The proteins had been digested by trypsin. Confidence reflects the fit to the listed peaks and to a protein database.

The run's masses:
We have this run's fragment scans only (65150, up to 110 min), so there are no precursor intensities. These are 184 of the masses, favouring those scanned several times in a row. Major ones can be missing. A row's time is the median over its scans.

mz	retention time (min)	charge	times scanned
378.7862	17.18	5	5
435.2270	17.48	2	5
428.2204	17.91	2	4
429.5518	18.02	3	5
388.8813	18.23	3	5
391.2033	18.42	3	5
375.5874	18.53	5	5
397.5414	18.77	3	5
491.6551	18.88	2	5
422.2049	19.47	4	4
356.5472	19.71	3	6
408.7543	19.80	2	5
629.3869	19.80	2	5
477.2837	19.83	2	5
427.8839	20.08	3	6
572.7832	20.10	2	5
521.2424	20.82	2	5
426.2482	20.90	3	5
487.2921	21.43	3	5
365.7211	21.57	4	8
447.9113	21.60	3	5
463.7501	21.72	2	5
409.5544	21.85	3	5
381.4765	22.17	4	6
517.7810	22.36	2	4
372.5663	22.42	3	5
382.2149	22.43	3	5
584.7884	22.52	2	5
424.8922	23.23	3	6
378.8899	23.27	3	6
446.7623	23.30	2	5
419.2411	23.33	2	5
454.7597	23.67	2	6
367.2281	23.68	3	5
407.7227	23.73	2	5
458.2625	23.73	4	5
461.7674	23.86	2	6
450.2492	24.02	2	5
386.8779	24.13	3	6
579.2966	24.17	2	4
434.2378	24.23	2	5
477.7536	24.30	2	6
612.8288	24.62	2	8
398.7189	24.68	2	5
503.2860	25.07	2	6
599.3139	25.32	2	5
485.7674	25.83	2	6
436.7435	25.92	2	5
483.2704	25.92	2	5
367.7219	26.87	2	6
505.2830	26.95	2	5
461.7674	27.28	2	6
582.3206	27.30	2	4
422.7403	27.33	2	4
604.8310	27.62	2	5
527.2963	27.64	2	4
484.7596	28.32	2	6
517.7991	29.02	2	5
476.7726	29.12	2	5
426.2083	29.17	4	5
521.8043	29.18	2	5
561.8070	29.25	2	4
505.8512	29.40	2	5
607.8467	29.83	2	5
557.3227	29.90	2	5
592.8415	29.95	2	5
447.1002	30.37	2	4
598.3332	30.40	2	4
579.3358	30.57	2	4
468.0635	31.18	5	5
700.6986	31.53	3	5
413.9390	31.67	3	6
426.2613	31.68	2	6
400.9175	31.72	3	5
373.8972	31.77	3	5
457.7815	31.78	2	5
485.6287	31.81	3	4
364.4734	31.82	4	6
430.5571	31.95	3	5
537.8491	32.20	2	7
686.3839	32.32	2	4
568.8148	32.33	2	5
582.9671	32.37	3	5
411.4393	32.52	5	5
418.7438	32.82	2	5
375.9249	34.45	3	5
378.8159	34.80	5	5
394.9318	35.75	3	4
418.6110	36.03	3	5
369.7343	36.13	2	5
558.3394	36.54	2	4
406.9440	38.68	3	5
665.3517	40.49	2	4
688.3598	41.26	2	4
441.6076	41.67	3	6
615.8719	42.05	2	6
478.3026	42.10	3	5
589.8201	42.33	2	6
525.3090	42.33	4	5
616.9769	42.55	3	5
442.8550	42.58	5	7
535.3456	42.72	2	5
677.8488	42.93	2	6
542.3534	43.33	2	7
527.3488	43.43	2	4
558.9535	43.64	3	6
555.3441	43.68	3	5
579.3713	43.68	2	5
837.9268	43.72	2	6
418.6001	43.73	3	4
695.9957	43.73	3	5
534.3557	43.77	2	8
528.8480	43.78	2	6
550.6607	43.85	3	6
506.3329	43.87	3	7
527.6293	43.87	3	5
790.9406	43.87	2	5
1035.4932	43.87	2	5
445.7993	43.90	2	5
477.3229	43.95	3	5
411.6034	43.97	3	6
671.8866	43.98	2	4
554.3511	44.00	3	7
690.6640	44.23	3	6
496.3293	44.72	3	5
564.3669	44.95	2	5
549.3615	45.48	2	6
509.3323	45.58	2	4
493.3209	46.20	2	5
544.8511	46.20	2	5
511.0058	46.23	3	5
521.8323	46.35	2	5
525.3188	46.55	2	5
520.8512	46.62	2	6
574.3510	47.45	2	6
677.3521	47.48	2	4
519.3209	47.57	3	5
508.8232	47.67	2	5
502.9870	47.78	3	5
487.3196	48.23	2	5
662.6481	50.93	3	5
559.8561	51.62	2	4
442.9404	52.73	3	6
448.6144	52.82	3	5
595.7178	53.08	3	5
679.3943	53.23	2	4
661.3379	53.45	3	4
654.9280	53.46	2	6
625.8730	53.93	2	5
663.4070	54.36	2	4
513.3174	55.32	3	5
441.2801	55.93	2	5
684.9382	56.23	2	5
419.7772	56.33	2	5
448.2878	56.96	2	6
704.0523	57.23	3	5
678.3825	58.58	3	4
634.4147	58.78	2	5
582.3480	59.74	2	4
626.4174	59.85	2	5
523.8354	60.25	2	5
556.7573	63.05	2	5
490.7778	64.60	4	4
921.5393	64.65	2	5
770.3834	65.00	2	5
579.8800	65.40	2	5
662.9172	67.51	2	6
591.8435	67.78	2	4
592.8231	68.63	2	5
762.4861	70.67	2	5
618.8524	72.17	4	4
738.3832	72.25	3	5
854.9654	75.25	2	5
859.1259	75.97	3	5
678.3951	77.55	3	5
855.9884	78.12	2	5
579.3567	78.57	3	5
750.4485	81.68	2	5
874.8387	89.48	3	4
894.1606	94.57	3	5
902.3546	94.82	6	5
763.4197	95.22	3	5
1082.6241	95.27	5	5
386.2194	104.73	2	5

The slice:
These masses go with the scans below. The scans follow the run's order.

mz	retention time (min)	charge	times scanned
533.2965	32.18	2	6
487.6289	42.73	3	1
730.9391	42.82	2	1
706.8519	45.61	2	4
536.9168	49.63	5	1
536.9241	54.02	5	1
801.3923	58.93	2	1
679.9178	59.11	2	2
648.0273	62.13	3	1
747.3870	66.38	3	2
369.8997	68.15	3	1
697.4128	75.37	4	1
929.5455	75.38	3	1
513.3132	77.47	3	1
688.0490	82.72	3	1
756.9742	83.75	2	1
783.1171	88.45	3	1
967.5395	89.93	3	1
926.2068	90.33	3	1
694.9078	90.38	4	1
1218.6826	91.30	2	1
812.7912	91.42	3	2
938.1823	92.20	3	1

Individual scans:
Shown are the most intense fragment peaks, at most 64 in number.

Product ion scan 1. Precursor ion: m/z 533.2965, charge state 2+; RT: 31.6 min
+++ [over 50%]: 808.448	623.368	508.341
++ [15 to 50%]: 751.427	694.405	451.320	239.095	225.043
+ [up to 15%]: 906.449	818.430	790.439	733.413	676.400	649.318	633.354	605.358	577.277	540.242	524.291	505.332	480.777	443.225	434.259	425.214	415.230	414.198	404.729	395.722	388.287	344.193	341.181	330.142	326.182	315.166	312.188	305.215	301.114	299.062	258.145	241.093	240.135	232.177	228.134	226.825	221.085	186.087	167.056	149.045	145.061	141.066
Peptide call: SGIGGADGK(tmtpro), almost certain, 99%
Fragment ions: 145.061: b2 | 186.087: internal GGA | 228.134: internal GIG | 240.135: b3-H2O | 258.145: b3 | 301.114: internal GGAD | 305.215: cleaved tag | 315.166: b4 | 395.722: y6-H2O²⁺ | 404.729: y6²⁺ | 415.230: a6 | 425.214: b6-H2O | 443.225: b6 | 451.320: y1 | 480.777: y8-H2O²⁺ | 508.341: y2 | 524.291: p-H2O²⁺ | 540.242: b7-H2O | 605.358: y3-H2O | 623.368: y3 | 676.400: y4-H2O | 694.405: y4 | 733.413: y5-H2O | 751.427: y5 | 790.439: y6-H2O | 808.448: y6

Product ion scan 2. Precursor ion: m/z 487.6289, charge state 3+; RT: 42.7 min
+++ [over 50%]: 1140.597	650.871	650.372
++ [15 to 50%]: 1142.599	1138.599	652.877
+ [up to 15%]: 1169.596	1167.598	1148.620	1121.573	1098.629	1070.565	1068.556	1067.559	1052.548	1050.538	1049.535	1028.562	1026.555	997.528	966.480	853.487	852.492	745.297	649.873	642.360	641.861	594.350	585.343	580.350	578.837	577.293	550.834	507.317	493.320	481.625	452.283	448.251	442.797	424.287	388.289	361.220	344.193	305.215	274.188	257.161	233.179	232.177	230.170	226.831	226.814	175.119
Peptide call: (tmtpro)-FK(tmtpro)ESSVR, almost certain, 99%
Fragment ions: 175.119: y1 | 257.161: y2-NH3 | 274.188: y2 | 305.215: cleaved tag | 344.193: y3-NH3 | 361.220: y3 | 424.287: a1 | 442.797: b2²⁺ | 448.251: y4 | 452.283: b1 | 481.625: p-H2O³⁺ | 507.317: b3²⁺ | 550.834: b4²⁺ | 577.293: y5 | 585.343: b5-H2O²⁺ | 594.350: b5²⁺

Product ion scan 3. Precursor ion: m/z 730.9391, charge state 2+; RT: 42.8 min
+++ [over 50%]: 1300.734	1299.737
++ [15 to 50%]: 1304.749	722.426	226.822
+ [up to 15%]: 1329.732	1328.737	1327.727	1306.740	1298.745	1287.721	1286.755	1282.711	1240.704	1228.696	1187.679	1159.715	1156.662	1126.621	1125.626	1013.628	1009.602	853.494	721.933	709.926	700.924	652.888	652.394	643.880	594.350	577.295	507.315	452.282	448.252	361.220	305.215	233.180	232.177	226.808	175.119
The same neutral mass as scan 2, in a different charge state and at about the same time. Shared peaks include scan 2's b1, b5²⁺, y1, y3, y4 and y5.
Peptide call: (tmtpro)-FK(tmtpro)ESSVR, almost certain, 99%
Fragment ions: 175.119: y1 | 305.215: cleaved tag | 361.220: y3 | 448.252: y4 | 452.282: b1 | 577.295: y5 | 594.350: b5²⁺ | 643.880: b6²⁺ | 721.933: p-H2O²⁺ | 722.426: p-NH3²⁺ | 1009.602: y6 | 1013.628: b3 | 1286.755: b6

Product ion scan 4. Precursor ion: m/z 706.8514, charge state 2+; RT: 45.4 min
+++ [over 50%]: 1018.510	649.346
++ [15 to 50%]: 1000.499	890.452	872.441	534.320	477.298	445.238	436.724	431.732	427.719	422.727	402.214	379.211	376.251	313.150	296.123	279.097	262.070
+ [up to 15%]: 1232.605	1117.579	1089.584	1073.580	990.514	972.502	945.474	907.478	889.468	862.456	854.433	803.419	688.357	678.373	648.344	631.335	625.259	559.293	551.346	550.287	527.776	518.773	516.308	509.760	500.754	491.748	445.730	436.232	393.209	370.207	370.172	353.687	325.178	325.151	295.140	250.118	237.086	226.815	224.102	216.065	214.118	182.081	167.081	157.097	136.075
Peptide call: (tmtpro)-ATGDGPSQVNY, almost certain, 99%
Fragment ions: 136.075: Y immonium | 182.081: y1 | 214.118: internal VN | 279.097: y2-NH3 | 295.140: internal PSQ-H2O | 296.123: y2 | 313.150: internal PSQ | 370.172: internal GPSQ | 376.251: b1 | 477.298: b2 | 516.308: b3-H2O | 534.320: b3 | 631.335: b4-H2O | 649.346: b4 | 688.357: b5-H2O | 803.419: b6 | 862.456: a7 | 872.441: b7-H2O | 890.452: b7 | 990.514: a8 | 1000.499: b8-H2O | 1018.510: b8 | 1089.584: a9 | 1117.579: b9

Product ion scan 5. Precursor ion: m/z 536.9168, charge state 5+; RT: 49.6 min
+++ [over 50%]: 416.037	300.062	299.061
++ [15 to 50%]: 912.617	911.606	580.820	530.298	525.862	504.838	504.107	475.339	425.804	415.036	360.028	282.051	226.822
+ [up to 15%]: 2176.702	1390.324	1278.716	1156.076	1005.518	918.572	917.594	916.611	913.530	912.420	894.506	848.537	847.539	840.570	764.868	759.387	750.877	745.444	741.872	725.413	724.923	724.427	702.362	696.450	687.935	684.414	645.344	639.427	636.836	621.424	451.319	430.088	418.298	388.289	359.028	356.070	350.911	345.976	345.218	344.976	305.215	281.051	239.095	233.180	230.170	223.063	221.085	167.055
Peptide call: (tmtpro)-LK(tmtpro)VTINNETGEEHK(tmtpro)R, almost certain, 99%
Fragment ions: 305.215: cleaved tag | 418.298: b1 | 425.804: b2²⁺ | 475.339: b3²⁺ | 525.862: b4²⁺ | 530.298: y6²⁺ | 580.820: y7²⁺ | 636.836: y8-NH3²⁺ | 639.427: b6²⁺ | 645.344: y8²⁺ | 687.935: b7-NH3²⁺ | 696.450: b7²⁺ | 702.362: y9²⁺ | 750.877: y10-NH3²⁺ | 759.387: y10²⁺

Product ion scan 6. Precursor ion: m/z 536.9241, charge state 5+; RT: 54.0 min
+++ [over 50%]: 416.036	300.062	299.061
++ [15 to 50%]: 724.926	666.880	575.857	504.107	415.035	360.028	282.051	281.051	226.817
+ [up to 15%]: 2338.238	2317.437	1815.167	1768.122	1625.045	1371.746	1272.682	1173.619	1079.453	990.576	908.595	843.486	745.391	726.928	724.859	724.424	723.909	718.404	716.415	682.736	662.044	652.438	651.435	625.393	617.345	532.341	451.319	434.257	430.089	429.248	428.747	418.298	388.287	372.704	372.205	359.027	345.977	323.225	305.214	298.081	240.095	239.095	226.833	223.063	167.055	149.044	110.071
Peptide call: (tmtpro)-INADK(tmtpro)VVVTRPGGEQGK(tmtpro), highly likely, 90%
Fragment ions: 305.214: cleaved tag | 418.298: b1 | 451.319: y1 | 532.341: b2 | 575.857: b5²⁺ | 617.345: y9²⁺ | 625.393: b6²⁺ | 666.880: y10²⁺ | 716.415: y11²⁺ | 718.404: b4

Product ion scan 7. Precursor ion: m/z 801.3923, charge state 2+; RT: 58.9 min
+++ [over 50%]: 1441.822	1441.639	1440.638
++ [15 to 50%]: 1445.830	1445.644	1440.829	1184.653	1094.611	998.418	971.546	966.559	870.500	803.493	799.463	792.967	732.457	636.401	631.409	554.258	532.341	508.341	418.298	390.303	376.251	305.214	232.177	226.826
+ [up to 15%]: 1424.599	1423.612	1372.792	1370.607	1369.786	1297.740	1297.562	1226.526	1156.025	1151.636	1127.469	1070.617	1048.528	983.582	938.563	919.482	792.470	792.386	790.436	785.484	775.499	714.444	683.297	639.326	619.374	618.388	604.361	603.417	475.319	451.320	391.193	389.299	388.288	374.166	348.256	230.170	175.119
Peptide call: (tmtpro)-AVEWEEYSER, almost certain, 99%
Fragment ions: 175.119: y1 | 305.214: cleaved tag | 348.256: a1 | 374.166: y3-NH3 | 376.251: b1 | 391.193: y3 | 475.319: b2 | 554.258: y4 | 604.361: b3 | 683.297: y5 | 790.436: b4 | 792.386: p-H2O²⁺ | 919.482: b5 | 998.418: y7 | 1048.528: b6 | 1127.469: y8 | 1226.526: y9

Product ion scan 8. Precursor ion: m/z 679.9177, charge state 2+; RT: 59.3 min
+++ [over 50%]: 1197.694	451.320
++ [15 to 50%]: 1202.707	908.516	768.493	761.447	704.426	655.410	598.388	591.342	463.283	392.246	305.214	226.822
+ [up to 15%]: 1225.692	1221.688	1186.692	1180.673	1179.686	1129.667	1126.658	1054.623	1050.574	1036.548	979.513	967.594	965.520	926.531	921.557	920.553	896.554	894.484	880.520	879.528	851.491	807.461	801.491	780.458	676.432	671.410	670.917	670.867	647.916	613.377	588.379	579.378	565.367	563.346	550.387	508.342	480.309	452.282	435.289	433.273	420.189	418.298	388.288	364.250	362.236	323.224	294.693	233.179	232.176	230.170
Peptide call: (tmtpro)-SAQLGFK(tmtpro), almost certain, 99%
Fragment ions: 305.214: cleaved tag | 364.250: a1 | 392.246: b1 | 435.289: a2 | 451.320: y1 | 463.283: b2 | 563.346: a3 | 591.342: b3 | 598.388: y2 | 655.410: y3 | 670.917: p-H2O²⁺ | 671.410: p-NH3²⁺ | 676.432: a4 | 704.426: b4 | 761.447: b5 | 768.493: y4 | 879.528: y5-NH3 | 880.520: a6 | 896.554: y5 | 908.516: b6 | 967.594: y6

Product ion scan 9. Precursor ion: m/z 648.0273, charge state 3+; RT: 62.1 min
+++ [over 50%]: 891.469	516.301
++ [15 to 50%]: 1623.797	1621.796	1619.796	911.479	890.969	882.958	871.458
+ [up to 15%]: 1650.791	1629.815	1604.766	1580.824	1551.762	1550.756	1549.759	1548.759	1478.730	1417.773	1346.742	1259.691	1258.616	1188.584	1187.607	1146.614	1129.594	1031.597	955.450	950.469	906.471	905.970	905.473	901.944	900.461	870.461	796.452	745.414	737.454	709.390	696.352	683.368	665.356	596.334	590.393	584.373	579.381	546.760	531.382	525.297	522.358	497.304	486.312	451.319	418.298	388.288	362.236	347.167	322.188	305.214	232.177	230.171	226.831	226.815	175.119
Peptide call: (tmtpro)-GYASLDYNFK(tmtpro)R, almost certain, 99%
Fragment ions: 175.119: y1 | 305.214: cleaved tag | 362.236: b1 | 497.304: a2 | 516.301: y5²⁺ | 525.297: b2 | 590.393: y2-NH3 | 596.334: b3 | 665.356: b4-H2O | 683.368: b4 | 709.390: y9²⁺ | 796.452: b5 | 911.479: b6 | 1031.597: y5 | 1129.594: y6-NH3 | 1146.614: y6 | 1188.584: b8 | 1346.742: y8 | 1417.773: y9 | 1580.824: y10

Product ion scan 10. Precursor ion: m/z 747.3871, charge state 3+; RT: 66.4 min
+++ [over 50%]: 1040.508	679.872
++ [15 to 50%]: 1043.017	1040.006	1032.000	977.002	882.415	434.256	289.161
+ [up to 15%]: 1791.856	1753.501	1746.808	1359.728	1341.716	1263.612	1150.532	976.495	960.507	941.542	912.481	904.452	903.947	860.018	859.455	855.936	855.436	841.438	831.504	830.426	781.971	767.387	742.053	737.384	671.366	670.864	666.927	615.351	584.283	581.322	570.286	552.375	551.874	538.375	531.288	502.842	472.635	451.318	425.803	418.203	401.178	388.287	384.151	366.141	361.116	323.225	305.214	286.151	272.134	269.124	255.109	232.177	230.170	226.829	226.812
Peptide call: (tmtpro)-EFGEDERLTLSQIENR, almost certain, 99%
Fragment ions: 272.134: y2-NH3 | 286.151: internal ER | 289.161: y2 | 305.214: cleaved tag | 401.178: y3-NH3 | 418.203: y3 | 434.256: b1 | 531.288: y4 | 581.322: b2 | 584.283: b7²⁺ | 615.351: y10²⁺ | 670.864: y11-H2O²⁺ | 671.366: y11-H2O²⁺ isotope | 679.872: y11²⁺ | 737.384: y12²⁺ | 767.387: b4 | 855.436: b12²⁺ | 855.936: b12²⁺ isotope | 859.455: y7 | 882.415: b5 | 903.947: y15²⁺ | 904.452: y15²⁺ isotope | 960.507: y8 | 976.495: b14²⁺ | 1150.532: b7-NH3 | 1263.612: b8-NH3 | 1341.716: y11-NH3

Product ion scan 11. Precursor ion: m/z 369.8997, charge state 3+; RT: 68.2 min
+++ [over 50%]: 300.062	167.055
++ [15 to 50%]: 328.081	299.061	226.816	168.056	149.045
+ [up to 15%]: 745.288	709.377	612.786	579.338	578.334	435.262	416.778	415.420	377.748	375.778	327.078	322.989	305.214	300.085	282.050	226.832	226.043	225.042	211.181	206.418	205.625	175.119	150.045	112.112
Peptide call: unknown

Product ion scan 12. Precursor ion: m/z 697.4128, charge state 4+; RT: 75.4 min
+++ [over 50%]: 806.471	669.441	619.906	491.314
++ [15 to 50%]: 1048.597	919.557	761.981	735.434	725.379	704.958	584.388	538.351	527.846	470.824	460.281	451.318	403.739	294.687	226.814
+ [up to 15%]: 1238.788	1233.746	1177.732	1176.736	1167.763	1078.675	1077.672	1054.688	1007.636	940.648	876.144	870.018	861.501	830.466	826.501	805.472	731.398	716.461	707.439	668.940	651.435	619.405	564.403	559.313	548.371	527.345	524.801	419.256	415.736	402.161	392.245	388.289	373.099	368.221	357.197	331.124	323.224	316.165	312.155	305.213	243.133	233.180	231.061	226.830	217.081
Peptide call: (tmtpro)-SVPFALESENAVALNGK(tmtpro)K(tmtpro), almost certain, 99%
Fragment ions: 217.081: internal ES | 243.133: internal LE | 305.213: cleaved tag | 316.165: internal PFA | 331.124: internal SEN | 392.245: b1 | 402.161: internal SENA | 451.318: y1 | 470.824: y3²⁺ | 491.314: b2 | 527.846: y4²⁺ | 584.388: y5²⁺ | 619.906: y6²⁺ | 669.441: y7²⁺ | 704.958: y8²⁺ | 707.439: a4 | 735.434: b4 | 761.981: y9²⁺ | 806.471: b5 | 826.501: y10²⁺ | 861.501: y11-NH3²⁺ | 870.018: y11²⁺ | 919.557: b6 | 940.648: y3 | 1048.597: b7 | 1054.688: y4 | 1167.763: y5

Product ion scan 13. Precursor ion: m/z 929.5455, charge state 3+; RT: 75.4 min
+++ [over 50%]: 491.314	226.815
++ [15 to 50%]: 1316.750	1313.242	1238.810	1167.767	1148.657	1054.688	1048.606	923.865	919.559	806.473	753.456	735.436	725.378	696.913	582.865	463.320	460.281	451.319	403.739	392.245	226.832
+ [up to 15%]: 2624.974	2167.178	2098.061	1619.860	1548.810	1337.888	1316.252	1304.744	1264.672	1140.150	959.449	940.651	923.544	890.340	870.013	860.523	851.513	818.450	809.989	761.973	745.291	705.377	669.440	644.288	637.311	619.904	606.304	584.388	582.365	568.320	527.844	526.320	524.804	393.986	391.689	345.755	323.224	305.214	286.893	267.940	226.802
Same neutral mass as scan 12, at another charge and at about the same time. Shared peaks include scan 12's y4, y4²⁺, y5, y5²⁺, y6²⁺, y7²⁺, y9²⁺ and y11²⁺.
Peptide call: (tmtpro)-SVPFALESENAVALNGK(tmtpro)K(tmtpro), almost certain, 99%
Fragment ions: 305.214: cleaved tag | 392.245: b1 | 451.319: y1 | 463.320: a2 | 491.314: b2 | 527.844: y4²⁺ | 584.388: y5²⁺ | 619.904: y6²⁺ | 669.440: y7²⁺ | 735.436: b4 | 753.456: y9-NH3²⁺ | 761.973: y9²⁺ | 806.473: b5 | 870.013: y11²⁺ | 919.559: b6 | 923.544: p-H2O³⁺ | 923.865: p-NH3³⁺ | 940.651: y3 | 1048.606: b7 | 1054.688: y4 | 1140.150: y16-NH3²⁺ | 1148.657: y16²⁺ | 1167.767: y5 | 1238.810: y6 | 1264.672: b9 | 1337.888: y7 | 1548.810: b12 | 1619.860: b13

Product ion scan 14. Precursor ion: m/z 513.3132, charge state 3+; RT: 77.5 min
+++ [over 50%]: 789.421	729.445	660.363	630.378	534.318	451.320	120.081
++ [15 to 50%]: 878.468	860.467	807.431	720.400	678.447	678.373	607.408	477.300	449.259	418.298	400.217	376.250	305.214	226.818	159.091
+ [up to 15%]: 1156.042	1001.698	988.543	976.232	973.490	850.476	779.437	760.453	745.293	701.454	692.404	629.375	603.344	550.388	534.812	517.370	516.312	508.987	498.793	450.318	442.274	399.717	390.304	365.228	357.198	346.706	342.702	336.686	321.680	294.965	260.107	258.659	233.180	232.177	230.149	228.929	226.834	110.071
Peptide call: (tmtpro)-LPDVMAGVK(tmtpro), almost certain, 99%
Fragment ions: 260.107: internal MAG | 305.214: cleaved tag | 390.304: a1 | 418.298: b1 | 451.320: y1 | 550.388: y2 | 607.408: y3 | 630.378: b3 | 678.447: y4 | 701.454: a4 | 729.445: b4 | 988.543: b7

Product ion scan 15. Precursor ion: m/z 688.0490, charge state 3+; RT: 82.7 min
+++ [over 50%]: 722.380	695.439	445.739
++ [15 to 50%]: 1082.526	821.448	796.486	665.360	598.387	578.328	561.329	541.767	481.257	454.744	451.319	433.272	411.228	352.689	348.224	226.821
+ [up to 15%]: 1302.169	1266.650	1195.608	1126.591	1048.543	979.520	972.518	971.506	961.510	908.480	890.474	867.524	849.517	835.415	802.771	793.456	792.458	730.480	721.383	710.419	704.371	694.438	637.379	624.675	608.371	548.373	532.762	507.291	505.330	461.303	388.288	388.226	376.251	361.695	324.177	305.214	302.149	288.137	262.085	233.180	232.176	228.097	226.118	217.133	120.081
Peptide call: (tmtpro)-AMASGVSACLATPFK(tmtpro), almost certain, 99%
Fragment ions: 120.081: F immonium | 262.085: internal SAC | 288.137: internal ACL | 305.214: cleaved tag | 348.224: y3²⁺ | 376.251: b1 | 451.319: y1 | 507.291: b2 | 578.328: b3 | 598.387: y2 | 665.360: b4 | 695.439: y3 | 704.371: b5-H2O | 722.380: b5 | 793.456: a6 | 796.486: y4 | 821.448: b6 | 849.517: y5-H2O | 867.524: y5 | 890.474: b7-H2O | 908.480: b7 | 961.510: b8-H2O | 979.520: b8 | 1082.526: b9 | 1195.608: b10 | 1266.650: b11

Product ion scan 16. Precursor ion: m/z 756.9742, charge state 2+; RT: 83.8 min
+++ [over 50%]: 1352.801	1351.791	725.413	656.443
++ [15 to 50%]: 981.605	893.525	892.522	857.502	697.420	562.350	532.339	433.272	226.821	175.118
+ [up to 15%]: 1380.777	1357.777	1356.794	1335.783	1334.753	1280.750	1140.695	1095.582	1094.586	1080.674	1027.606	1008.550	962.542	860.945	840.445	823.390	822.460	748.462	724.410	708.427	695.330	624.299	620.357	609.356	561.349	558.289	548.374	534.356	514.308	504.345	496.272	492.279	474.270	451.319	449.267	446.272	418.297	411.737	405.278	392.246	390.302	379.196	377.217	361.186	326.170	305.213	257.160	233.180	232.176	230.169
Peptide call: (tmtpro)-QVPLDLGLVVR, almost certain, 99%
Fragment ions: 175.118: y1 | 257.160: y2-NH3 | 305.213: cleaved tag | 326.170: internal PLD | 405.278: a1 | 433.272: b1 | 496.272: internal PLDLG | 504.345: a2 | 532.339: b2 | 609.356: internal PLDLGL | 656.443: y6 | 748.462: p-NH3²⁺ | 857.502: b5 | 981.605: y9 | 1027.606: b7 | 1080.674: y10 | 1140.695: b8

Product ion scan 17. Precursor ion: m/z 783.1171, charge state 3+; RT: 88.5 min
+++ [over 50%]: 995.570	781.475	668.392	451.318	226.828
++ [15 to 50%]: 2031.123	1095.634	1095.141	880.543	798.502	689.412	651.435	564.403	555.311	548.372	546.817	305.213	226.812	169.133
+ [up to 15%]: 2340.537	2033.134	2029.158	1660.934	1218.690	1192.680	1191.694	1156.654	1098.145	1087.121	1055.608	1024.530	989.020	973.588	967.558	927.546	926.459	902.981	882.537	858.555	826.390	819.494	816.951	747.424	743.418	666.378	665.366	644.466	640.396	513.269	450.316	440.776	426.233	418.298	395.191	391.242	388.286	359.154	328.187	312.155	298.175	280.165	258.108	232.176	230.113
Peptide call: (tmtpro)-SYILVDPVTGAEFSLK(tmtpro), almost certain, 99%
Fragment ions: 230.113: internal TGA | 258.108: internal GAE | 280.165: internal PVT-H2O | 298.175: internal PVT | 305.213: cleaved tag | 312.155: internal VDP | 328.187: internal LVD | 359.154: internal TGAE | 391.242: y4-NH3²⁺ | 426.233: internal PVTGA | 451.318: y1 | 555.311: b2 | 564.403: y2 | 640.396: a3 | 651.435: y3 | 668.392: b3 | 781.475: b4 | 798.502: y4 | 880.543: b5 | 927.546: y5 | 995.570: b6 | 1055.608: y7 | 1156.654: y8 | 1191.694: b8

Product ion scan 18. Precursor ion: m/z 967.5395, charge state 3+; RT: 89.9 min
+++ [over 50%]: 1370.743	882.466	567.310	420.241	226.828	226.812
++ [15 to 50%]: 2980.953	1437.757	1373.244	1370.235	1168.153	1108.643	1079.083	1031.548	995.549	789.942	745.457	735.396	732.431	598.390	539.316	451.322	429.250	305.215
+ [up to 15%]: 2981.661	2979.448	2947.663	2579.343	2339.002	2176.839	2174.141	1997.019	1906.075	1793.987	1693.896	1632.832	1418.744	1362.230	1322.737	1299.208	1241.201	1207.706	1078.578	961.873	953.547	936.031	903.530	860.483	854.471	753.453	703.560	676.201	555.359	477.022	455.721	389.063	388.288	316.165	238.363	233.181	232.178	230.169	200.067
Peptide call: (tmtpro)-DFPAFIIVDDK(tmtpro)GNDFFK(tmtpro), almost certain, 99%
Fragment ions: 305.215: cleaved tag | 316.165: internal FPA | 420.241: b1 | 429.250: internal PAFI | 451.322: y1 | 539.316: a2 | 567.310: b2 | 598.390: y2 | 732.431: y7²⁺ | 735.396: b4 | 745.457: y3 | 789.942: y8²⁺ | 854.471: a5 | 860.483: y4 | 882.466: b5 | 961.873: p-NH3³⁺ | 995.549: b6 | 1031.548: y6 | 1078.578: b14²⁺ | 1079.083: b14²⁺ isotope | 1108.643: b7 | 1207.706: b8 | 1241.201: y16²⁺ | 1322.737: b9 | 1437.757: b10 | 1693.896: y9 | 1906.075: y11

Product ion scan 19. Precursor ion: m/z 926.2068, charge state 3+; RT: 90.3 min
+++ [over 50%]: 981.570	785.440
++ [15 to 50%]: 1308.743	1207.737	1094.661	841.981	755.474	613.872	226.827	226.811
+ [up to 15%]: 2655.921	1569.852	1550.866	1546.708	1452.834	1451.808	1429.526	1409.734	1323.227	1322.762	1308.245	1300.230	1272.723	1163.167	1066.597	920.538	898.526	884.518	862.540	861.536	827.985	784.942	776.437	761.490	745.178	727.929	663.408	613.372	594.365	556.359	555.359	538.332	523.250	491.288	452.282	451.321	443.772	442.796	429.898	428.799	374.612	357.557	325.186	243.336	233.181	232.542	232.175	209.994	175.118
Peptide call: (tmtpro)-FK(tmtpro)LNDVEDILPESLPLGIR, almost certain, 99%
Fragment ions: 175.118: y1 | 442.796: b2²⁺ | 452.282: b1 | 491.288: y9²⁺ | 538.332: y5-NH3 | 555.359: y5 | 556.359: b4²⁺ | 613.872: b5²⁺ | 663.408: b6²⁺ | 727.929: b7²⁺ | 755.474: y7 | 776.437: b8-H2O²⁺ | 785.440: b8²⁺ | 841.981: b9²⁺ | 884.518: y8 | 898.526: b10²⁺ | 920.538: p-NH3³⁺ | 981.570: y9 | 1094.661: y10 | 1163.167: y18²⁺ | 1207.737: y11 | 1322.762: y12 | 1451.808: y13 | 1550.866: y14

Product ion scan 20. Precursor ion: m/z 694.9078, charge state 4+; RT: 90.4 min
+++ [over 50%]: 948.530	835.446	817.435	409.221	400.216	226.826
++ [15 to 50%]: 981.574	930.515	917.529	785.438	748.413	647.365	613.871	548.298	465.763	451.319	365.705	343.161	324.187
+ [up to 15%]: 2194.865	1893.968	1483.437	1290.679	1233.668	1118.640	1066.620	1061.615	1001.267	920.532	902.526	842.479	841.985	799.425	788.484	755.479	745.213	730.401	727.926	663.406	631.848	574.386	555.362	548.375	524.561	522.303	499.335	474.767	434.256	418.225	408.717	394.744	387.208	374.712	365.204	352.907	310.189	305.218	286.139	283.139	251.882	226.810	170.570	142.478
Same neutral mass as scan 19, in a different charge state and at about the same time. The peaks in common include that scan's b5²⁺, b6²⁺, b7²⁺, b8²⁺, b9²⁺, y5, y7 and y9.
Peptide call: (tmtpro)-FK(tmtpro)LNDVEDILPESLPLGIR, highly likely, 90%
Fragment ions: 434.256: y8-NH3²⁺ | 499.335: b3²⁺ | 555.362: y5 | 613.871: b5²⁺ | 663.406: b6²⁺ | 727.926: b7²⁺ | 755.479: y7 | 785.438: b8²⁺ | 841.985: b9²⁺ | 981.574: y9

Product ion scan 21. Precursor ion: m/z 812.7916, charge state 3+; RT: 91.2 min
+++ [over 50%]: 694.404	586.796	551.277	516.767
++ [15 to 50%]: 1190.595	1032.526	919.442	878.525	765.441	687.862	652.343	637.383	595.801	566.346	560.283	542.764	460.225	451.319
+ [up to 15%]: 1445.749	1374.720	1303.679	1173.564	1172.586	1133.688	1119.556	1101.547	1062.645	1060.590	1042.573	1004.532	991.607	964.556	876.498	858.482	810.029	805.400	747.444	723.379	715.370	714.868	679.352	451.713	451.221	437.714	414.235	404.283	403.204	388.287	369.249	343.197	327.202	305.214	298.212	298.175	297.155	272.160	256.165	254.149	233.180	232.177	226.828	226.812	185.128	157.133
Peptide call: (tmtpro)-VGDNDNLSALAAILAGADK(tmtpro), almost certain, 99%
Fragment ions: 157.133: internal AL-CO | 185.128: internal AL | 254.149: internal LSA-H2O | 256.165: internal ALA | 272.160: internal LSA | 298.212: internal AIL | 305.214: cleaved tag | 327.202: internal ALAA | 343.197: internal SALA | 369.249: internal LAAI | 404.283: b1 | 451.319: y1 | 566.346: y2 | 637.383: y3 | 694.404: y4 | 765.441: y5 | 805.400: b5 | 878.525: y6 | 919.442: b6 | 991.607: y7 | 1004.532: a7 | 1032.526: b7 | 1062.645: y8 | 1101.547: b8-H2O | 1119.556: b8 | 1133.688: y9 | 1172.586: b9-H2O | 1173.564: b9-NH3 | 1190.595: b9 | 1303.679: b10 | 1374.720: b11 | 1445.749: b12

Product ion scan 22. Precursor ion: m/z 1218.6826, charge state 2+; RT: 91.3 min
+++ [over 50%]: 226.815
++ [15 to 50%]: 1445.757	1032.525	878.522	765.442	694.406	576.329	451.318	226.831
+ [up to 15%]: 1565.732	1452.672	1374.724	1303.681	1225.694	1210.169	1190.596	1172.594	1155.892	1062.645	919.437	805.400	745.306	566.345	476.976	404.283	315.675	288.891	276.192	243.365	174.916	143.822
The same neutral mass as scan 21, in a different charge state and at about the same time. The peaks in common include scan 21's b11, b12, y1, y2, y4, y5, y6 and y8.
Peptide call: (tmtpro)-VGDNDNLSALAAILAGADK(tmtpro), almost certain, 99%
Fragment ions: 404.283: b1 | 451.318: y1 | 566.345: y2 | 576.329: b3 | 694.406: y4 | 765.442: y5 | 805.400: b5 | 878.522: y6 | 919.437: b6 | 1032.525: b7 | 1062.645: y8 | 1172.594: b9-H2O | 1190.596: b9 | 1210.169: p-NH3²⁺ | 1303.681: b10 | 1374.724: b11 | 1445.757: b12

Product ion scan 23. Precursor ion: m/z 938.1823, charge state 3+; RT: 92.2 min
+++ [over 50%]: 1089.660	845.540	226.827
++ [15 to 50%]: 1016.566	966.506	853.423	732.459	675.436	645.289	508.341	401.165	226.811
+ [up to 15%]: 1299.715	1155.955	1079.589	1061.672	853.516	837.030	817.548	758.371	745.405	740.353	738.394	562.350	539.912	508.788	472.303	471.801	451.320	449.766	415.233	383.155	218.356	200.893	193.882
Peptide call: (tmtpro)-VGTIGLPFPSTDIMLIDDDGK(tmtpro), almost certain, 99%
Fragment ions: 401.165: internal PSTD | 415.233: internal GLPF | 451.320: y1 | 508.341: y2 | 562.350: b3 | 645.289: internal PFPSTD | 675.436: b4 | 732.459: b5 | 738.394: y4 | 817.548: a6 | 845.540: b6 | 853.423: y5 | 966.506: y6 | 1061.672: a8 | 1079.589: y7 | 1089.660: b8

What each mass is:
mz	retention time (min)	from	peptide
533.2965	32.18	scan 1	SGIGGADGK(tmtpro)
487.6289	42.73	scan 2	(tmtpro)-FK(tmtpro)ESSVR
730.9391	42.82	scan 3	(tmtpro)-FK(tmtpro)ESSVR
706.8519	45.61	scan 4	(tmtpro)-ATGDGPSQVNY
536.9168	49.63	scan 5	(tmtpro)-LK(tmtpro)VTINNETGEEHK(tmtpro)R
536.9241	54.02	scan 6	(tmtpro)-INADK(tmtpro)VVVTRPGGEQGK(tmtpro)
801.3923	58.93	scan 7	(tmtpro)-AVEWEEYSER
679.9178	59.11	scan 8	(tmtpro)-SAQLGFK(tmtpro)
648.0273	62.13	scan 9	(tmtpro)-GYASLDYNFK(tmtpro)R
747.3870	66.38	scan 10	(tmtpro)-EFGEDERLTLSQIENR
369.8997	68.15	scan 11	unlabelled
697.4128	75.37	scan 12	(tmtpro)-SVPFALESENAVALNGK(tmtpro)K(tmtpro)
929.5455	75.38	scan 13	(tmtpro)-SVPFALESENAVALNGK(tmtpro)K(tmtpro)
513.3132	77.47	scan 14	(tmtpro)-LPDVMAGVK(tmtpro)
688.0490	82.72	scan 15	(tmtpro)-AMASGVSACLATPFK(tmtpro)
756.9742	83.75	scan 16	(tmtpro)-QVPLDLGLVVR
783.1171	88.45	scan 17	(tmtpro)-SYILVDPVTGAEFSLK(tmtpro)
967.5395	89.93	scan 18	(tmtpro)-DFPAFIIVDDK(tmtpro)GNDFFK(tmtpro)
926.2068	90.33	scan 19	(tmtpro)-FK(tmtpro)LNDVEDILPESLPLGIR
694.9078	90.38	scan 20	(tmtpro)-FK(tmtpro)LNDVEDILPESLPLGIR
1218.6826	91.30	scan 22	(tmtpro)-VGDNDNLSALAAILAGADK(tmtpro)
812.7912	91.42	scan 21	(tmtpro)-VGDNDNLSALAAILAGADK(tmtpro)
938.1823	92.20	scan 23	(tmtpro)-VGTIGLPFPSTDIMLIDDDGK(tmtpro)